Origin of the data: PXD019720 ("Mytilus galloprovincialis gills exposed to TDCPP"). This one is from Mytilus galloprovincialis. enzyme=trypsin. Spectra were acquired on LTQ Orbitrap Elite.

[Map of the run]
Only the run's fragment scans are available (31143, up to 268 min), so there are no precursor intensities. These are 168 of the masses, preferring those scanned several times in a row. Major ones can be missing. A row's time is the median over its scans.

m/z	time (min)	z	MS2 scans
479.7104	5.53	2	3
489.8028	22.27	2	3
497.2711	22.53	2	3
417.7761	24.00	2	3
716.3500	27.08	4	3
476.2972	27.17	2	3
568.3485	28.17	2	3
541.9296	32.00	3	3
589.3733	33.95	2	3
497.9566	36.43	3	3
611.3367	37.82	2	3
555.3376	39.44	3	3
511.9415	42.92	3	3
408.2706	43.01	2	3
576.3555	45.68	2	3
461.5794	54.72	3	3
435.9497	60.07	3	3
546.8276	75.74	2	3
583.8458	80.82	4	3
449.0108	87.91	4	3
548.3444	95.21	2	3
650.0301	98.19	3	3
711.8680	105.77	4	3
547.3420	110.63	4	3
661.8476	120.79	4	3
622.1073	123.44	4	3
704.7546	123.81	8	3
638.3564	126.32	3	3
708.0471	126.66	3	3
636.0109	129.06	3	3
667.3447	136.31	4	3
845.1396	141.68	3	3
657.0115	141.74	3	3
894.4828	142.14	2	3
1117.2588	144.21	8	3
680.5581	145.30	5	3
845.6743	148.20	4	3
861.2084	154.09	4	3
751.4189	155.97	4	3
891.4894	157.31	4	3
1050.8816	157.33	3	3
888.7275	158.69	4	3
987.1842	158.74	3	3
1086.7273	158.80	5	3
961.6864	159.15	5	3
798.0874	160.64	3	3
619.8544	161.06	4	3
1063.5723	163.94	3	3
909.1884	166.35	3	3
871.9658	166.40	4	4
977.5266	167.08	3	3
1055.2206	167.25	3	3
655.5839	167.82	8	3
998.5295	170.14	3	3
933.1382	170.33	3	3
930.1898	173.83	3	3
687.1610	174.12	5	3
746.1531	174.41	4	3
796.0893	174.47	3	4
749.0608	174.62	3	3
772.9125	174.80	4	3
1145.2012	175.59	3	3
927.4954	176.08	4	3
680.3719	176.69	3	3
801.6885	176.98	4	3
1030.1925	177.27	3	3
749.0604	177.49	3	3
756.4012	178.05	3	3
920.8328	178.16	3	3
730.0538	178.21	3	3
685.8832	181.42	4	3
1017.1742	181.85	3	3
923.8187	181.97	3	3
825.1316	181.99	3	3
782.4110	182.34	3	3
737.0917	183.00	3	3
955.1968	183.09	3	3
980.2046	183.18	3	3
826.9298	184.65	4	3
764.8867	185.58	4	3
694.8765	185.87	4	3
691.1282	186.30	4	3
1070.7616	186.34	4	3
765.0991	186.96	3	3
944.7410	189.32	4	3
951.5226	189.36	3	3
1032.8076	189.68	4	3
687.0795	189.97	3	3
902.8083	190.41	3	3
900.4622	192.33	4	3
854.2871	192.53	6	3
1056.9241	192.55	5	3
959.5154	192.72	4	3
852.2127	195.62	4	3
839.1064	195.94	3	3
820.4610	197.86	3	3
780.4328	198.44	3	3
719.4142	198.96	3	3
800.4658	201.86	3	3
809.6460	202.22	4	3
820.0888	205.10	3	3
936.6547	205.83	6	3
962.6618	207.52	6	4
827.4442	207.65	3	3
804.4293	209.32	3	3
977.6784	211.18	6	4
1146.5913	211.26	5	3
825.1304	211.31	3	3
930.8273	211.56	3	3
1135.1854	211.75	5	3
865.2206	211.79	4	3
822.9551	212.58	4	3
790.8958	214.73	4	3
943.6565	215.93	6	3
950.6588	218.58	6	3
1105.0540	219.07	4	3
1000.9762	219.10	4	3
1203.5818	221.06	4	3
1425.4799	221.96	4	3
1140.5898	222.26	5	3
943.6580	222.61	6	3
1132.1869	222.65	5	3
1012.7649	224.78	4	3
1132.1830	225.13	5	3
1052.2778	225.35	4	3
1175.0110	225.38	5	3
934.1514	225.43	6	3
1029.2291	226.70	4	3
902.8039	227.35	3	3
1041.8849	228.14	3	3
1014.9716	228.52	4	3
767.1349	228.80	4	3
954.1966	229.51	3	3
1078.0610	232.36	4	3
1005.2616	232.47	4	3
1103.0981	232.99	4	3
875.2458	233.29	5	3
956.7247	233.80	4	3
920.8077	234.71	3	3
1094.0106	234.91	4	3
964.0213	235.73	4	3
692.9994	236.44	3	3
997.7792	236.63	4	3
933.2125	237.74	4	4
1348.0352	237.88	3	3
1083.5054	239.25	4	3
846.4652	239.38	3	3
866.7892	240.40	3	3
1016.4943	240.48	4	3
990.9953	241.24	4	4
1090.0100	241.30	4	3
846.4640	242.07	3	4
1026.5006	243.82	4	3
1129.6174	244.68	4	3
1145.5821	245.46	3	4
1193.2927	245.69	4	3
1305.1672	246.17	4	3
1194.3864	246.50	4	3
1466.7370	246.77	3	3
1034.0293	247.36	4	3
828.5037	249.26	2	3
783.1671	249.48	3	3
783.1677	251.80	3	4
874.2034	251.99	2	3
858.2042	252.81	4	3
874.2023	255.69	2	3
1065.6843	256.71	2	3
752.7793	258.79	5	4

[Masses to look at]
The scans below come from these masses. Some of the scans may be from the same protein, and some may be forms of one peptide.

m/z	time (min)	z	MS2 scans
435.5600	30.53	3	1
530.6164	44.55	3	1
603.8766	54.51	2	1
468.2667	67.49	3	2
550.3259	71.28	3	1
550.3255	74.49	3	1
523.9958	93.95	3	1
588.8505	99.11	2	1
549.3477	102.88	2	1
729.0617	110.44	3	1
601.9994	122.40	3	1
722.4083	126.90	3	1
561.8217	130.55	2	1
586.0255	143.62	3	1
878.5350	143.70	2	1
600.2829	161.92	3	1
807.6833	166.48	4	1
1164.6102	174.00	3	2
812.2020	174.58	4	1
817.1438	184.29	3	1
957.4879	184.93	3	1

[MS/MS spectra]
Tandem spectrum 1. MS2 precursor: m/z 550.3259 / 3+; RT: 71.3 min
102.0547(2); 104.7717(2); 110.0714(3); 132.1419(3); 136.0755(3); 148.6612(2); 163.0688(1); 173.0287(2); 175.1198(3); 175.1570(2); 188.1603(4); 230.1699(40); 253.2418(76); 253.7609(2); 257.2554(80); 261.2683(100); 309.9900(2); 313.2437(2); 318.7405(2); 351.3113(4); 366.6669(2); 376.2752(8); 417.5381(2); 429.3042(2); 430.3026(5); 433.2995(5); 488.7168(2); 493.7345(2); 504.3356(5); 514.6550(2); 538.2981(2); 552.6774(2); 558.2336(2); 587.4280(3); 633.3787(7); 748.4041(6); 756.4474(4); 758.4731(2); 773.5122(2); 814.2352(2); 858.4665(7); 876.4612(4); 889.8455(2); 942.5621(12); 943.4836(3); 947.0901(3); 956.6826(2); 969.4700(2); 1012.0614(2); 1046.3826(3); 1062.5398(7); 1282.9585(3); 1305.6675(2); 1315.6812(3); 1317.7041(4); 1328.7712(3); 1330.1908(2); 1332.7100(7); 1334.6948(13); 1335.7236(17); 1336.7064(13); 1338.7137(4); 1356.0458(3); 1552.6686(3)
Plausible peptides: {"(tmt)-K(tmt)WQDEAGK(tmt)": 0.90}
What each peak is: 376.2752 y1; 433.2995 y2; 504.3356 y3; 633.3787 y4; 748.4041 y5; 876.4612 y6; 1062.5398 y7; 587.4280 b1; 773.5122 b2; 102.0547 imm. E; 230.1699 whole tag

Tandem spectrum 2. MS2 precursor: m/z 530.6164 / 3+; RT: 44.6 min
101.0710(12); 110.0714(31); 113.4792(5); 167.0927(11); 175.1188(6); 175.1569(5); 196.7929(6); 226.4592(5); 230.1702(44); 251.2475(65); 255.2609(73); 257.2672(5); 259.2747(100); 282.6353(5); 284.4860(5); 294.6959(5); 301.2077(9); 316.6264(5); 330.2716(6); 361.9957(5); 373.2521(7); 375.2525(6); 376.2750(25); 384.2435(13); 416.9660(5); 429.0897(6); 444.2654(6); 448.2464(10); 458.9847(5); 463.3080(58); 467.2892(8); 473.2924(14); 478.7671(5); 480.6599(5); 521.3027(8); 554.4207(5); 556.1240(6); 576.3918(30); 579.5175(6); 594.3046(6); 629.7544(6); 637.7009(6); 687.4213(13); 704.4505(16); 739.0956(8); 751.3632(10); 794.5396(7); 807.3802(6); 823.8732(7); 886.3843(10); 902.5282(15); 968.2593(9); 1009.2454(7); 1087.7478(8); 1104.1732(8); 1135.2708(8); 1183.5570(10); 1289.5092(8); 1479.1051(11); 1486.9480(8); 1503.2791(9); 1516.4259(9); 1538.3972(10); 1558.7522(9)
Plausible peptides: {"(tmt)-AM(ox)HDDAQISK(tmt)": 0.99}
What each peak is: 376.2750 y1; 463.3080 y2; 576.3918 y3; 704.4505 y4; 301.2077 b1; 448.2464 b2; 886.3843 b6; 687.4213 y4-NH3; 384.2435 b2-CH4SO; 521.3027 b3-CH4SO; 101.0710 imm. Q; 110.0714 imm. H; 230.1702 whole tag

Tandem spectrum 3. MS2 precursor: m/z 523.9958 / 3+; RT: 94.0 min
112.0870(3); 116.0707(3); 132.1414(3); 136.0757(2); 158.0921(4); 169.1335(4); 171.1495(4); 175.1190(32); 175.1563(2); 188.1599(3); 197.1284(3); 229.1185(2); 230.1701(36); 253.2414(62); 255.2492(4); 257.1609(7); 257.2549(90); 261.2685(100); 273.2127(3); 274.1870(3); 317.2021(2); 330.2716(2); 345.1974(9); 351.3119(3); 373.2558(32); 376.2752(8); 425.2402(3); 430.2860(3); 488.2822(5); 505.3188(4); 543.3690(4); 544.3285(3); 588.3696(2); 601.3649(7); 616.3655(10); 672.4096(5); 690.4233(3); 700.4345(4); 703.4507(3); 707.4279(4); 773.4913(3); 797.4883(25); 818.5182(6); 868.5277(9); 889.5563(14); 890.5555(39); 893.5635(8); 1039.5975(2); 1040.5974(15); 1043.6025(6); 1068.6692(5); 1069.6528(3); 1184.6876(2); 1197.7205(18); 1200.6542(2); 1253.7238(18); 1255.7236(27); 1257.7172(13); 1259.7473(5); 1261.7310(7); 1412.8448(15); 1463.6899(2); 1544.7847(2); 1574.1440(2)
Plausible peptides: {"(tmt)-DK(tmt)APVIDVVR": 0.99}
What each peak is: 175.1190 y1; 274.1870 y2; 373.2558 y3; 488.2822 y4; 601.3649 y5; 700.4345 y6; 797.4883 y7; 868.5277 y8; 345.1974 b1; 773.4913 b3; 1197.7205 b7; 158.0921 y1-NH3; 257.1609 y2-NH3; 317.2021 a1; 425.2402 int(PVID); 112.0870 imm. R-NH3; 230.1701 whole tag

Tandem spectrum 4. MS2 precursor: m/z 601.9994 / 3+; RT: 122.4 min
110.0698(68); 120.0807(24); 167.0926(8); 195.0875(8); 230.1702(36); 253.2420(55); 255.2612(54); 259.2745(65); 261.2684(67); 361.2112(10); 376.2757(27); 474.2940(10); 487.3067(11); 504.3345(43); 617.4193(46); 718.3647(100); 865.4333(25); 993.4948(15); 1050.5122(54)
Plausible peptides: {"(tmt)-MLEDFQGHLQK(tmt)": 0.99}
What each peak is: 376.2757 y1; 504.3345 y2; 617.4193 y3; 361.2112 b1; 474.2940 b2; 718.3647 b4; 865.4333 b5; 993.4948 b6; 1050.5122 b7; 487.3067 y2-NH3; 167.0926 int(GH-CO); 195.0875 int(GH); 110.0698 imm. H; 120.0807 imm. F; 230.1702 whole tag

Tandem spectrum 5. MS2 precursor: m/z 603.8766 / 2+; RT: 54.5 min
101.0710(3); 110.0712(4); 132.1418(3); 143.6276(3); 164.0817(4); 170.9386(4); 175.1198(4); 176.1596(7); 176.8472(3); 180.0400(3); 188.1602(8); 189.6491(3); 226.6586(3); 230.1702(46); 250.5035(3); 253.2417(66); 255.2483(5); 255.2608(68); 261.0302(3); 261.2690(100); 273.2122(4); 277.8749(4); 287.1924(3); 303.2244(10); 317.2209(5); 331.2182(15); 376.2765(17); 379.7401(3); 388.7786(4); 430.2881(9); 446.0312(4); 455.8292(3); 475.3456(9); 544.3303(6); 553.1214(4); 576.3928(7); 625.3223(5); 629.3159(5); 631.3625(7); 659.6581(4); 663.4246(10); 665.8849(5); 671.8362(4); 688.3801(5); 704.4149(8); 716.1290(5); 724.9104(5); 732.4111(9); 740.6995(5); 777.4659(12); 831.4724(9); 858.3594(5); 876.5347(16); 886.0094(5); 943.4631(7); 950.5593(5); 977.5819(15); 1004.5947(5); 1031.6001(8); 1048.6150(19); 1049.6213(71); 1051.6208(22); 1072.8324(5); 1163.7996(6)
Plausible peptides: {"(tmt)-TVNSTVK(tmt)": 0.99}
What each peak is: 376.2765 y1; 475.3456 y2; 576.3928 y3; 663.4246 y4; 777.4659 y5; 876.5347 y6; 331.2182 b1; 430.2881 b2; 544.3303 b3; 631.3625 b4; 732.4111 b5; 831.4724 b6; 303.2244 a1; 704.4149 a5; 230.1702 whole tag

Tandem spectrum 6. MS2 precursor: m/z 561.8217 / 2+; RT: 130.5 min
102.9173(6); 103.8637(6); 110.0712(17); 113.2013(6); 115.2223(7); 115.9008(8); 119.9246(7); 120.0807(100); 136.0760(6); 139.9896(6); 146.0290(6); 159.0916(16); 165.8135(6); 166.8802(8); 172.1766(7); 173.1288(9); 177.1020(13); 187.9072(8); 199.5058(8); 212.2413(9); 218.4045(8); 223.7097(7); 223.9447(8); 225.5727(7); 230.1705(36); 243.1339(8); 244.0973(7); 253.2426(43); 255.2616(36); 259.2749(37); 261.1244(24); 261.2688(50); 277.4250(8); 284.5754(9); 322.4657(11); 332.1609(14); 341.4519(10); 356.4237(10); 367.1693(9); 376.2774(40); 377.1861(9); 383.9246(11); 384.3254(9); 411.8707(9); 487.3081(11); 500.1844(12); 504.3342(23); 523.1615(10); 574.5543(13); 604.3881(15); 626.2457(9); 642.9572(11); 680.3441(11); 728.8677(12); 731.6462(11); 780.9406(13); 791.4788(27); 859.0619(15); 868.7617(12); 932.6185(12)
Plausible peptides: {"(ac)-AFASSIQK(tmt)": 0.95}
What each peak is: 376.2774 y1; 504.3342 y2; 791.4788 y5; 261.1244 b2; 332.1609 b3; 487.3081 y2-NH3; 120.0807 imm. F; 230.1705 whole tag

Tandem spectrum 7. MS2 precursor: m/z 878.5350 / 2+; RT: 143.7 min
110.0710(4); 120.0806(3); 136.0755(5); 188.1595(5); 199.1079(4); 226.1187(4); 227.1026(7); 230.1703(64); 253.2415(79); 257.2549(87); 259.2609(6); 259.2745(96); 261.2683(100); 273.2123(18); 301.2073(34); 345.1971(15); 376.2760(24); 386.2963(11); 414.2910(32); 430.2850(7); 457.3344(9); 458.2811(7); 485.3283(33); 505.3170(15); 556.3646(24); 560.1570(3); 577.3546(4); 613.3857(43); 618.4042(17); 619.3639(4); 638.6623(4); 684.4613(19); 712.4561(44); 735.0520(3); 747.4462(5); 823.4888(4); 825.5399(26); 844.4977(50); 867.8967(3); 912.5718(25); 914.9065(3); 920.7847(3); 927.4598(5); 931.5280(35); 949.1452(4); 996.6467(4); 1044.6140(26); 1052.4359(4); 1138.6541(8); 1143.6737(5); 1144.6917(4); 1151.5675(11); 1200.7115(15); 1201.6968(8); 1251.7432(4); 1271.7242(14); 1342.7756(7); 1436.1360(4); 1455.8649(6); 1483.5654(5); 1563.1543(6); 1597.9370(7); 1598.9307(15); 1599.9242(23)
Plausible peptides: {"(tmt)-ALAAGVISPELEK(tmt)": 0.99}
What each peak is: 376.2760 y1; 505.3170 y2; 618.4042 y3; 747.4462 y4; 844.4977 y5; 931.5280 y6; 1044.6140 y7; 1143.6737 y8; 1200.7115 y9; 1342.7756 y11; 1455.8649 y12; 301.2073 b1; 414.2910 b2; 485.3283 b3; 556.3646 b4; 613.3857 b5; 712.4561 b6; 825.5399 b7; 912.5718 b8; 1251.7432 b11; 273.2123 a1; 386.2963 a2; 457.3344 a3; 684.4613 a6; 199.1079 int(PE-CO); 227.1026 int(PE); 230.1703 whole tag

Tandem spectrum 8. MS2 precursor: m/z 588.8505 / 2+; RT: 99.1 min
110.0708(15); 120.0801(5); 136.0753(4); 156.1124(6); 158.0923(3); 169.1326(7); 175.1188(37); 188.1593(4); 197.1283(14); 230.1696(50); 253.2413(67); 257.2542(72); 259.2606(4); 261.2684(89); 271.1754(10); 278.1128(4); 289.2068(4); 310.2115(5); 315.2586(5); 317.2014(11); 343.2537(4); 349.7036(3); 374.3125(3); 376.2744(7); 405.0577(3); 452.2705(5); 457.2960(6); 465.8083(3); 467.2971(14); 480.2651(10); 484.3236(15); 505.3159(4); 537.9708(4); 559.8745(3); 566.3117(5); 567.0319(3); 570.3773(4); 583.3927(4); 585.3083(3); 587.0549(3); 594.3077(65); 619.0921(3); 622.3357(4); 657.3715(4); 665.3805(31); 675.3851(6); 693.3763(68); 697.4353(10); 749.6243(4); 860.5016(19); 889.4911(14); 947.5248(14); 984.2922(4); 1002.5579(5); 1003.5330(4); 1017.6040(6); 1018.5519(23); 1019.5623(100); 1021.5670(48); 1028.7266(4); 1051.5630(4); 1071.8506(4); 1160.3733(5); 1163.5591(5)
Plausible peptides: {"(tmt)-SYNVPVIR": 0.99}
What each peak is: 175.1188 y1; 484.3236 y4; 583.3927 y5; 697.4353 y6; 860.5016 y7; 317.2014 b1; 480.2651 b2; 594.3077 b3; 693.3763 b4; 889.4911 b6; 158.0923 y1-NH3; 271.1754 y2-NH3; 467.2971 y4-NH3; 289.2068 a1; 452.2705 a2; 566.3117 a3; 665.3805 a4; 310.2115 int(PVI); 136.0753 imm. Y; 230.1696 whole tag

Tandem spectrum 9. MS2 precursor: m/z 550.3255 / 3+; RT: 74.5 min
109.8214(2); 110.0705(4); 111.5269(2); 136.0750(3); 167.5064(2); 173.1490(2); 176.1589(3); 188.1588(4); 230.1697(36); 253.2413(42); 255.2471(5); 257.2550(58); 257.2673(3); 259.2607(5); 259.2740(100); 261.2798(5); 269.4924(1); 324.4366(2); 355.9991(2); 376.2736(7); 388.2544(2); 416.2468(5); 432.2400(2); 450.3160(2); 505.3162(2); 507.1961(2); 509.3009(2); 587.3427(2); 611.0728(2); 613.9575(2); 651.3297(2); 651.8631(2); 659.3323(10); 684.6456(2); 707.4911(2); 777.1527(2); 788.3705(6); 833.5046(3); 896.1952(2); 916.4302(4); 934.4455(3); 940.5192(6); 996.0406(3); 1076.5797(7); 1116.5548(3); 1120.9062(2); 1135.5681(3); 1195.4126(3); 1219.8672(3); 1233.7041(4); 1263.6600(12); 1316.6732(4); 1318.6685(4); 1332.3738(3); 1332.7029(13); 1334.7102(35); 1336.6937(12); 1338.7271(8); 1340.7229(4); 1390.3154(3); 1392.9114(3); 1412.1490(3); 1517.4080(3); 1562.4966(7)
Plausible peptides: {"(tmt)-WQDEAGK(tmt)K(tmt)": 0.90}
What each peak is: 376.2736 y1; 1233.7041 y7; 416.2468 b1; 659.3323 b3; 788.3705 b4; 916.4302 b6; 388.2544 a1; 230.1697 whole tag

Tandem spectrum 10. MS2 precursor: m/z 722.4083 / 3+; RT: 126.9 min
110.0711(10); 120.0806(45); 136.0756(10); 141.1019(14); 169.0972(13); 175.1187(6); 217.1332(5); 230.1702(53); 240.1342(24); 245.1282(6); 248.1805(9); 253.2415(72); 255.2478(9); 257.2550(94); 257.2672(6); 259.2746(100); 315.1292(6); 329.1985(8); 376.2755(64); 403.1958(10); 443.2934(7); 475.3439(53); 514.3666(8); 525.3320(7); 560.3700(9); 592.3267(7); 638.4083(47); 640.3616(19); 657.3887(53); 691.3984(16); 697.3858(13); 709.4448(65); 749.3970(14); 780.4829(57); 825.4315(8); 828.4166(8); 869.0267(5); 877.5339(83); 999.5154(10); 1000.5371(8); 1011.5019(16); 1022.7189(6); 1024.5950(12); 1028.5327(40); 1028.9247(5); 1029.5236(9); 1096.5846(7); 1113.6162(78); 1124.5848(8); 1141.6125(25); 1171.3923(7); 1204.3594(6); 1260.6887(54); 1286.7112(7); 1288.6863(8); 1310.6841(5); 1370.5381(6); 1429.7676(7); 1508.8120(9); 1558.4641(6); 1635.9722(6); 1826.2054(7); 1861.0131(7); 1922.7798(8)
Plausible peptides: {"(tmt)-GRVN(deam)GQEGIFPAAYVK(tmt)": 0.95}
What each peak is: 376.2755 y1; 475.3439 y2; 638.4083 y3; 709.4448 y4; 780.4829 y5; 877.5339 y6; 1024.5950 y7; 443.2934 b2; 657.3887 b4; 329.1985 b4²⁺; 1028.5327 b8; 1141.6125 b9; 1288.6863 b10; 1861.0131 y15-H2O; 525.3320 b3-NH3; 640.3616 b4-NH3; 697.3858 b5-NH3; 1011.5019 b8-NH3; 1124.5848 b9-NH3; 514.3666 a3; 1000.5371 a8; 1113.6162 a9; 1260.6887 a10; 141.1019 int(PA-CO); 169.0972 int(PA); 217.1332 int(FP-CO); 240.1342 int(PAA); 245.1282 int(FP); 315.1292 int(GQE); 403.1958 int(PAAY); 120.0806 imm. F; 136.0756 imm. Y; 230.1702 whole tag

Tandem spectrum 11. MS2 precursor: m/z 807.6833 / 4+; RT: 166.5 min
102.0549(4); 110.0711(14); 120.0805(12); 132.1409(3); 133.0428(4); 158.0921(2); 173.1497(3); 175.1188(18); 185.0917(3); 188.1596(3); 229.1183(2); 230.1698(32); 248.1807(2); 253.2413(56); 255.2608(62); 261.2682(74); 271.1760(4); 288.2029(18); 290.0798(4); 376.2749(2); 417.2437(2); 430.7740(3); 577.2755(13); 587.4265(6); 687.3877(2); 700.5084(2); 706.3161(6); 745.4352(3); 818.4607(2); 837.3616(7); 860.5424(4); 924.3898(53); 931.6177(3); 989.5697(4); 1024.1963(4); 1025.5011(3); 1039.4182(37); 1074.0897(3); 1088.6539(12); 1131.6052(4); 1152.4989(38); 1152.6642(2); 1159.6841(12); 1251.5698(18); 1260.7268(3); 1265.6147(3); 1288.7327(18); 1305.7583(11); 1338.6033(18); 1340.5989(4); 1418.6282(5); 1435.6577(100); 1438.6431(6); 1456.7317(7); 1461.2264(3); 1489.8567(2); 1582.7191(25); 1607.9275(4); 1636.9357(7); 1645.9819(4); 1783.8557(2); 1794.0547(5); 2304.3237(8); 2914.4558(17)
Plausible peptides: {"(tmt)-K(tmt)LC(cam)VEAEK(tmt)FPSVLDSMEC(cam)EIR": 0.99}
What each peak is: 175.1188 y1; 288.2029 y2; 417.2437 y3; 577.2755 y4; 706.3161 y5; 837.3616 y6; 924.3898 y7; 1039.4182 y8; 1152.4989 y9; 1251.5698 y10; 1338.6033 y11; 1435.6577 y12; 1582.7191 y13; 587.4265 b1; 700.5084 b2; 860.5424 b3; 430.7740 b3²⁺; 1088.6539 b5; 1159.6841 b6; 1288.7327 b7; 1645.9819 b8; 2304.3237 b14; 1152.6642 b14²⁺; 158.0921 y1-NH3; 271.1760 y2-NH3; 1418.6282 y12-NH3; 185.0917 int(PS); 229.1183 int(VE); 290.0798 int(EC(cam)); 687.3877 int(EAEK(tmt)); 102.0549 imm. E; 120.0805 imm. F; 133.0428 imm. C(cam); 230.1698 whole tag

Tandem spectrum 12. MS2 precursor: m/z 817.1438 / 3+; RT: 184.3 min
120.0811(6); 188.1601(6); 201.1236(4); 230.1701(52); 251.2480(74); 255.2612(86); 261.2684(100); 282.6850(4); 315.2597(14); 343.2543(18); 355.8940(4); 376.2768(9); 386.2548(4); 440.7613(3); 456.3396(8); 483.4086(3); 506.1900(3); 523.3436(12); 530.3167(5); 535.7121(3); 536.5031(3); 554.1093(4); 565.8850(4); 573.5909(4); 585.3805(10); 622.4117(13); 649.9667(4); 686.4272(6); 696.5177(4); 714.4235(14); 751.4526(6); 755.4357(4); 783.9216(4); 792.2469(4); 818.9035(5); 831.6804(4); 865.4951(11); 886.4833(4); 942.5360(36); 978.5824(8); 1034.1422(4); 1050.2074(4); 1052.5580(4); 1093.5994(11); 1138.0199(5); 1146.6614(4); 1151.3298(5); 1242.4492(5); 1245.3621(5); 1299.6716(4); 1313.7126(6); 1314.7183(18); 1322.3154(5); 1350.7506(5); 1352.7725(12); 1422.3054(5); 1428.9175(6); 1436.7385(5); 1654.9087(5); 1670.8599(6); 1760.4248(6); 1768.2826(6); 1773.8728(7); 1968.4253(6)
Plausible peptides: {"(tmt)-LLEELDGK(tmt)DLNEVFK(tmt)": 0.99}
What each peak is: 376.2768 y1; 523.3436 y2; 622.4117 y3; 751.4526 y4; 865.4951 y5; 978.5824 y6; 1093.5994 y7; 343.2543 b1; 456.3396 b2; 585.3805 b3; 714.4235 b4; 942.5360 b6; 315.2597 a1; 686.4272 a4; 530.3167 int(DGK(tmt)); 120.0811 imm. F; 230.1701 whole tag

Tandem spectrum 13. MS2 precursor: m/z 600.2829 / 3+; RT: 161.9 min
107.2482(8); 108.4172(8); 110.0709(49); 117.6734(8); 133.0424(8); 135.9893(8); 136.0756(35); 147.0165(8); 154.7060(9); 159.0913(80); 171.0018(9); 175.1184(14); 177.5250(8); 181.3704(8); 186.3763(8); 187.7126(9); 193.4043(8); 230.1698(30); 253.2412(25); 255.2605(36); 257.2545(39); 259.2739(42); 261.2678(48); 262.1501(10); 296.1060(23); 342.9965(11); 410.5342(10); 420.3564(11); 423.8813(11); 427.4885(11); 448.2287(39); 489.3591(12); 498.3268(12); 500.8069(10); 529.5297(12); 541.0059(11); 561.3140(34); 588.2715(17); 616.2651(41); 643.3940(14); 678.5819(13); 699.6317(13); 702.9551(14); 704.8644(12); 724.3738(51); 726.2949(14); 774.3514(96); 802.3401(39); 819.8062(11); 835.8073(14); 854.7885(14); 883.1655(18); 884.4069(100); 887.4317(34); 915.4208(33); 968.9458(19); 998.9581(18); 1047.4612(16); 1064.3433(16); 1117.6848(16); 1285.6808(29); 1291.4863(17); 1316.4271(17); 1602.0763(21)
Plausible peptides: {"TDRENWLC(cam)YIWSR": 0.99}
What each peak is: 175.1184 y1; 262.1501 y2; 448.2287 y3; 561.3140 y4; 724.3738 y5; 884.4069 y6; 616.2651 b5; 802.3401 b6; 915.4208 b7; 588.2715 a5; 774.3514 a6; 887.4317 a7; 133.0424 imm. C(cam); 136.0756 imm. Y; 159.0913 imm. W

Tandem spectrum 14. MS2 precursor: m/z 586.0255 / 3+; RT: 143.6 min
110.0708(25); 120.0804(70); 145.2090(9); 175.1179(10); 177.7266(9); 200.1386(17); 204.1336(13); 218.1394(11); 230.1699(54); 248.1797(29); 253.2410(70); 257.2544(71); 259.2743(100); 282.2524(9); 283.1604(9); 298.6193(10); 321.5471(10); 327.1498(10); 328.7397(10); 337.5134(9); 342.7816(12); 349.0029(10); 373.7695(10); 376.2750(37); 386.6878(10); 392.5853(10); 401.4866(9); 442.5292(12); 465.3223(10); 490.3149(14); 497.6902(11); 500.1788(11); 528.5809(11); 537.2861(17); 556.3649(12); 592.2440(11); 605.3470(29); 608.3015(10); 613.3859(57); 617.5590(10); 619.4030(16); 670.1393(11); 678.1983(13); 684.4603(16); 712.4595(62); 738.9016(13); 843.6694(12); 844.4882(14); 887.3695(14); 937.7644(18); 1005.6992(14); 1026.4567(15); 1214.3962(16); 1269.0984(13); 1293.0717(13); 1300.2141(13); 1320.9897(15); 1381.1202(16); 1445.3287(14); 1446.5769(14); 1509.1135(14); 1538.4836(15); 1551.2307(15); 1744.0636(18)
The same neutral mass as scan 7, at another charge and at about the same time. The peaks in common include that scan's b4, b5, b6, y1 and y5.
Plausible peptides: {"(tmt)-ALAAGVISPELEK(tmt)": 0.90}
What each peak is: 376.2750 y1; 844.4882 y5; 556.3649 b4; 613.3859 b5; 712.4595 b6; 684.4603 a6; 230.1699 whole tag

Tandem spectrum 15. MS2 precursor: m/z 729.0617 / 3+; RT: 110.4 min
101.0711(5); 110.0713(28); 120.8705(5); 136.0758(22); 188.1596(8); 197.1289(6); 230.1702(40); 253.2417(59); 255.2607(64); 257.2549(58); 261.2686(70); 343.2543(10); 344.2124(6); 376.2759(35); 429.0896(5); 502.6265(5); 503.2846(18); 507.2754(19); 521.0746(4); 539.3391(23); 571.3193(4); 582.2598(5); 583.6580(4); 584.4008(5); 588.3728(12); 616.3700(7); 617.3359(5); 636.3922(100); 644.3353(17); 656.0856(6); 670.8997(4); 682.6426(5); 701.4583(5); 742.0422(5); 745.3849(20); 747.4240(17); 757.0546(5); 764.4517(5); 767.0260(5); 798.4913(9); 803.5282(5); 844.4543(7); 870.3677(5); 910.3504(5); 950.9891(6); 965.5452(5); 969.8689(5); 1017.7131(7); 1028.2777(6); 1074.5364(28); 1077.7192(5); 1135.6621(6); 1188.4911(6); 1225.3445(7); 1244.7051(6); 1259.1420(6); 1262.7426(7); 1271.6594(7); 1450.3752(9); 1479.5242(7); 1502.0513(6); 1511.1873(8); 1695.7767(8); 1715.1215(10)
Plausible peptides: {"(tmt)-NYHTVTEIAYQPYK(tmt)": 0.99}
What each peak is: 376.2759 y1; 539.3391 y2; 636.3922 y3; 764.4517 y4; 344.2124 b1; 507.2754 b2; 644.3353 b3; 745.3849 b4; 844.4543 b5; 1074.5364 b7; 747.4240 y4-NH3; 101.0711 imm. Q; 110.0713 imm. H; 136.0758 imm. Y; 230.1702 whole tag

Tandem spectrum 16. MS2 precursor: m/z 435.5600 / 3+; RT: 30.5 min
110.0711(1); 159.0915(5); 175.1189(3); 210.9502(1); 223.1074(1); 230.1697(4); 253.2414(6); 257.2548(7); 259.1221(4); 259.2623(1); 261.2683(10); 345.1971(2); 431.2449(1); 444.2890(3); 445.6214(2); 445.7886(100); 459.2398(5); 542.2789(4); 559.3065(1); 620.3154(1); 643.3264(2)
Plausible peptides: {"(tmt)-DNWTGGNRR": 0.90}
What each peak is: 175.1189 y1; 559.3065 y5; 345.1971 b1; 459.2398 b2; 542.2789 y5-NH3; 643.3264 y6-NH3; 431.2449 a2; 159.0915 imm. W; 230.1697 whole tag

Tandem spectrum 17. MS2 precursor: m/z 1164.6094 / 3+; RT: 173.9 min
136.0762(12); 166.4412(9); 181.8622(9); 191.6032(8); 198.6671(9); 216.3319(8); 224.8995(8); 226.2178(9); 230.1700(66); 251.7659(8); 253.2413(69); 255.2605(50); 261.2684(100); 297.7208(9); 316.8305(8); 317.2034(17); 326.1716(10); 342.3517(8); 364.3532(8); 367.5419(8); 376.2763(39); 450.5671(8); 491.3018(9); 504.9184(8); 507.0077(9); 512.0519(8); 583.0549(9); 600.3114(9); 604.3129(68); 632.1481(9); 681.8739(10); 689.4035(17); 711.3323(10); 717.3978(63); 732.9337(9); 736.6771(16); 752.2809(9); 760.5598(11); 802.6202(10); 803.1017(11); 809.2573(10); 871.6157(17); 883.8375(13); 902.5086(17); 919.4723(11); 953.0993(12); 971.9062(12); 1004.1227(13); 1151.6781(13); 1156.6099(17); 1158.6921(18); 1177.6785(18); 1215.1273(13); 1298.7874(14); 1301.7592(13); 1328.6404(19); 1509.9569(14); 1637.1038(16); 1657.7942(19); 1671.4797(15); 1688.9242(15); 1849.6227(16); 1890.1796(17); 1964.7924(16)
Plausible peptides: no confident match

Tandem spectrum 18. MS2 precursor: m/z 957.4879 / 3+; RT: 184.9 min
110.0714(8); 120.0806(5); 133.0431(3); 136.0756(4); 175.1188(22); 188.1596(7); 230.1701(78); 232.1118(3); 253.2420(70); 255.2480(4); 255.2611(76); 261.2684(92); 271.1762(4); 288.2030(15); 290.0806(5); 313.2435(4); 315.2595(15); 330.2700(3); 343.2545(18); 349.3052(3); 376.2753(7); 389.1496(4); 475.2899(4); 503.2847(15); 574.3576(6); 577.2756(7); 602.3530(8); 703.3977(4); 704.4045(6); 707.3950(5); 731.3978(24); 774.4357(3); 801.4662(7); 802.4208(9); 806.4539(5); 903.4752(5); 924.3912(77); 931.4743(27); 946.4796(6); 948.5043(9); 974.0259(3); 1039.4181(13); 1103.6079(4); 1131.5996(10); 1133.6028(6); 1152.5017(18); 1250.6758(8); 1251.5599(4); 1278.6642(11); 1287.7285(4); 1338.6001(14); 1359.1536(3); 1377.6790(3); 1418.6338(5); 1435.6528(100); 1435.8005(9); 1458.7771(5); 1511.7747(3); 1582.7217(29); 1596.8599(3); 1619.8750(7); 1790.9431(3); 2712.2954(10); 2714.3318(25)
Compared with scan 11, this peptide measures about 357.26 Da lighter. Shared peaks include that scan's y4, y7, y8, y9, y10, y11, y12 and y13. Moved by the same mass: scan 11's b2 to 343.2545 (b1 here), b3 to 503.2847 (b2 here), b5 to 731.3978 (b4 here), b7 to 931.4743 (b6 here).
Plausible peptides: {"(tmt)-LC(cam)VEAEK(tmt)FPSVLDSMEC(cam)EIR": 0.99}
What each peak is: 175.1188 y1; 288.2030 y2; 577.2756 y4; 924.3912 y7; 1039.4181 y8; 1152.5017 y9; 1251.5599 y10; 1338.6001 y11; 1435.6528 y12; 1582.7217 y13; 343.2545 b1; 503.2847 b2; 602.3530 b3; 731.3978 b4; 931.4743 b6; 1435.8005 b8; 1619.8750 b10; 271.1762 y2-NH3; 1418.6338 y12-NH3; 315.2595 a1; 475.2899 a2; 574.3576 a3; 703.3977 a4; 903.4752 a6; 290.0806 int(EC(cam)); 389.1496 int(C(cam)VE); 120.0806 imm. F; 133.0431 imm. C(cam); 230.1701 whole tag

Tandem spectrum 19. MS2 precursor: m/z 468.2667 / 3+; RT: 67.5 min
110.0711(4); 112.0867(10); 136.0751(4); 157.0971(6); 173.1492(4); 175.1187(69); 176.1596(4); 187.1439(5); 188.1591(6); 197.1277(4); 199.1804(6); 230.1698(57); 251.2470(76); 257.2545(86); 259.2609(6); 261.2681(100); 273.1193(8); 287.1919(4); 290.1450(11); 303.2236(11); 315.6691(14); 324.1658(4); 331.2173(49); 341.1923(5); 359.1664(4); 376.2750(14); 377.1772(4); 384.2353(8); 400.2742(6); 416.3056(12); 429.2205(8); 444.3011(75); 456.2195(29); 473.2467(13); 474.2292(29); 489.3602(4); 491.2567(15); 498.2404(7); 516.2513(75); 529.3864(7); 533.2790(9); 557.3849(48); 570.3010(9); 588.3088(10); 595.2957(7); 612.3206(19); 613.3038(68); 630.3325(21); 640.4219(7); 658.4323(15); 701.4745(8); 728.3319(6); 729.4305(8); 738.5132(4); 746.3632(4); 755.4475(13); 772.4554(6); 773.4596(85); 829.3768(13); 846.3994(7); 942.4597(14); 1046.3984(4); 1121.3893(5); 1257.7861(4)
Plausible peptides: {"(tmt)-TLLTDPSRDR": 0.99}
What each peak is: 175.1187 y1; 290.1450 y2; 533.2790 y4; 630.3325 y5; 315.6691 y5²⁺; 846.3994 y7; 331.2173 b1; 444.3011 b2; 557.3849 b3; 658.4323 b4; 773.4596 b5; 273.1193 y2-NH3; 429.2205 y3-NH3; 516.2513 y4-NH3; 612.3206 y5-H2O; 613.3038 y5-NH3; 728.3319 y6-NH3; 829.3768 y7-NH3; 942.4597 y8-NH3; 640.4219 b4-H2O; 755.4475 b5-H2O; 303.2236 a1; 416.3056 a2; 529.3864 a3; 341.1923 int(PSR); 359.1664 int(SRD); 456.2195 int(DPSR); 112.0867 imm. R-NH3; 230.1698 whole tag

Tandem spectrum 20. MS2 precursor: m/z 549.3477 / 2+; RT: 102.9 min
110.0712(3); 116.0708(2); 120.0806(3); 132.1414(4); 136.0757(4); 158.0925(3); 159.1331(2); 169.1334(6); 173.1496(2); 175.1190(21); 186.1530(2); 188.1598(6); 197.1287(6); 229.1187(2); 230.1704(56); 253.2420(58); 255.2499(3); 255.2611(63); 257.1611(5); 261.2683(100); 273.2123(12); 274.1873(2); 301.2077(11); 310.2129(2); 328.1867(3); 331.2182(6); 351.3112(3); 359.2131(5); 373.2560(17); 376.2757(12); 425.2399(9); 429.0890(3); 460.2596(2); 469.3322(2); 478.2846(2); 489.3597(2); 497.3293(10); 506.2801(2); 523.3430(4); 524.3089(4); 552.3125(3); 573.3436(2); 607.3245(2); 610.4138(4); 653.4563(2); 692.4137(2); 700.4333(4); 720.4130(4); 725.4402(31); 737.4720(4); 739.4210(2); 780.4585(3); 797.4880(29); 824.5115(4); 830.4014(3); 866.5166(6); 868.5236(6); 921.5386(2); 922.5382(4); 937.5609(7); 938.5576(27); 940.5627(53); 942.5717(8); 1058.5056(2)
Relative to scan 3, the neutral mass is about 472.28 Da lighter. Shared peaks include scan 3's y1, y2, y3, y6 and y7. Shifted by that mass: scan 3's b3 to 301.2077 (b1 here), b7 to 725.4402 (b5 here).
Plausible peptides: {"(tmt)-APVIDVVR": 0.99}
What each peak is: 175.1190 y1; 274.1873 y2; 373.2560 y3; 700.4333 y6; 797.4880 y7; 301.2077 b1; 497.3293 b3; 610.4138 b4; 725.4402 b5; 824.5115 b6; 158.0925 y1-NH3; 257.1611 y2-NH3; 780.4585 y7-NH3; 273.2123 a1; 469.3322 a3; 310.2129 int(PVI); 328.1867 int(VID); 425.2399 int(PVID); 524.3089 int(PVIDV); 230.1704 whole tag

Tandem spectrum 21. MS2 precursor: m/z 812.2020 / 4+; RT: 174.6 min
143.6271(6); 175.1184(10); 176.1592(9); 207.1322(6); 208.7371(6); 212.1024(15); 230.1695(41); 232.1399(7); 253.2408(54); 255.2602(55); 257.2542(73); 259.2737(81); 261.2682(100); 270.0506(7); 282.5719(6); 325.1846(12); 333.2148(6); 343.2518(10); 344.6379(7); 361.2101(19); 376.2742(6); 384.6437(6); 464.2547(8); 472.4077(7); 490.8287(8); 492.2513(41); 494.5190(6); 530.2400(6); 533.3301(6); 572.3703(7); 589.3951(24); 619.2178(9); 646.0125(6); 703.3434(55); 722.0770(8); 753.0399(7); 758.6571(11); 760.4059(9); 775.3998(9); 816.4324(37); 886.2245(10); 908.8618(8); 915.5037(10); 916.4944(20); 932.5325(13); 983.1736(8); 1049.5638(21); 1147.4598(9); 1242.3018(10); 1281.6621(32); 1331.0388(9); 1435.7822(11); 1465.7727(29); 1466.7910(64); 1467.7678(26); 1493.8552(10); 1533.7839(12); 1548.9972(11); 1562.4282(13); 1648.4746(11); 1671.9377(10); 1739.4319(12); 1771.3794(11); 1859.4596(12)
Plausible peptides: {"(tmt)-MMPNIVQELDDK(tmt)NLTLVEDGRK(tmt)": 0.90}
What each peak is: 376.2742 y1; 589.3951 y3; 932.5325 y6; 361.2101 b1; 492.2513 b2; 703.3434 b4; 816.4324 b5; 915.5037 b6; 1435.7822 b21²⁺; 572.3703 y3-NH3; 333.2148 a1; 464.2547 a2; 230.1695 whole tag

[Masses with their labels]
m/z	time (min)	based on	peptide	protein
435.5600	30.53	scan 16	(tmt)-DNWTGGNRR	Eukaryotic translation initiation factor 3 subunit C (A0A8B6D4L3)
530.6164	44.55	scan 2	(tmt)-AM(ox)HDDAQISK(tmt)	ODAD1 central coiled coil region domain-containing protein (A0A8B6CX54)
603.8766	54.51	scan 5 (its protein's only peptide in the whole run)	(tmt)-TVNSTVK(tmt)	Beta-taxilin (A0A8B6EQC4) (rests on one peptide)
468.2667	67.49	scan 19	(tmt)-TLLTDPSRDR	Uncharacterized protein (A0A8B6D786)
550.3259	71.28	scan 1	(tmt)-K(tmt)WQDEAGK(tmt)	Large subunit ribosomal protein L3e (A0A8B6D622)
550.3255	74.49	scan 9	(tmt)-WQDEAGK(tmt)K(tmt)	Large subunit ribosomal protein L3e (A0A8B6D622)
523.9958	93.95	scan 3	(tmt)-DK(tmt)APVIDVVR	Large ribosomal subunit protein uL15 (A0A8B6G5G8)
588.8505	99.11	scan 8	(tmt)-SYNVPVIR	Uncharacterized protein (A0A8B6D786)
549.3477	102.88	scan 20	(tmt)-APVIDVVR	Large ribosomal subunit protein uL15 (A0A8B6G5G8)
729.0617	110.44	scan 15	(tmt)-NYHTVTEIAYQPYK(tmt)	Protein phosphatase 1 regulatory subunit 32 (A0A8B6DUH0)
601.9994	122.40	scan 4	(tmt)-MLEDFQGHLQK(tmt)	ODAD1 central coiled coil region domain-containing protein (A0A8B6CX54)
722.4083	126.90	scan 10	(tmt)-GRVN(deam)GQEGIFPAAYVK(tmt)	Growth factor receptor-binding protein 2 (A0A8B6FJI3)
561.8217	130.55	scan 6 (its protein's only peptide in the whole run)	(ac)-AFASSIQK(tmt)	B box-type domain-containing protein (A0A8B6DRJ9) (rests on one peptide)
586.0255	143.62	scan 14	(tmt)-ALAAGVISPELEK(tmt)	arginine--tRNA ligase (A0A8B6FFP7)
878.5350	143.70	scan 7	(tmt)-ALAAGVISPELEK(tmt)	arginine--tRNA ligase (A0A8B6FFP7)
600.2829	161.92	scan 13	TDRENWLC(cam)YIWSR	Metalloendopeptidase (A0A8B6CNH6)
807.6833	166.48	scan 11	(tmt)-K(tmt)LC(cam)VEAEK(tmt)FPSVLDSMEC(cam)EIR	ODAD1 central coiled coil region domain-containing protein (A0A8B6CX54)
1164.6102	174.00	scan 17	unassigned	-
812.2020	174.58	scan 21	(tmt)-MMPNIVQELDDK(tmt)NLTLVEDGRK(tmt)	arginine--tRNA ligase (A0A8B6FFP7)
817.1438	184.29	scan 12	(tmt)-LLEELDGK(tmt)DLNEVFK(tmt)	ODAD1 central coiled coil region domain-containing protein (A0A8B6CX54)
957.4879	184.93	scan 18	(tmt)-LC(cam)VEAEK(tmt)FPSVLDSMEC(cam)EIR	ODAD1 central coiled coil region domain-containing protein (A0A8B6CX54)

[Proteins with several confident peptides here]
- Scans 1 and 9: 2 peptides of Large subunit ribosomal protein L3e (MGAL_10B086701, A0A8B6D622). These scans cover residues 138-146 of its 405 residues.
- Scans 2, 4, 11, 12 and 18: 5 peptides of ODAD1 central coiled coil region domain-containing protein (MGAL_10B011298, A0A8B6CX54). These scans cover residues 186-206, 217-226, 378-388 and 458-472 of its 566 residues.
- Scans 3 and 20: 2 peptides of Large ribosomal subunit protein uL15 (MGAL_10B055204, A0A8B6G5G8). These scans cover residues 95-104 of its 147 residues.
- Scans 7, 14 and 21: 2 peptides of arginine--tRNA ligase (MGAL_10B089618, A0A8B6FFP7). These scans cover residues 34-46 and 344-365 of its 456 residues.
- Scans 8 and 19: 2 peptides of Uncharacterized protein (MGAL_10B077959, A0A8B6D786). These scans cover residues 31-40 and 118-125 of its 169 residues.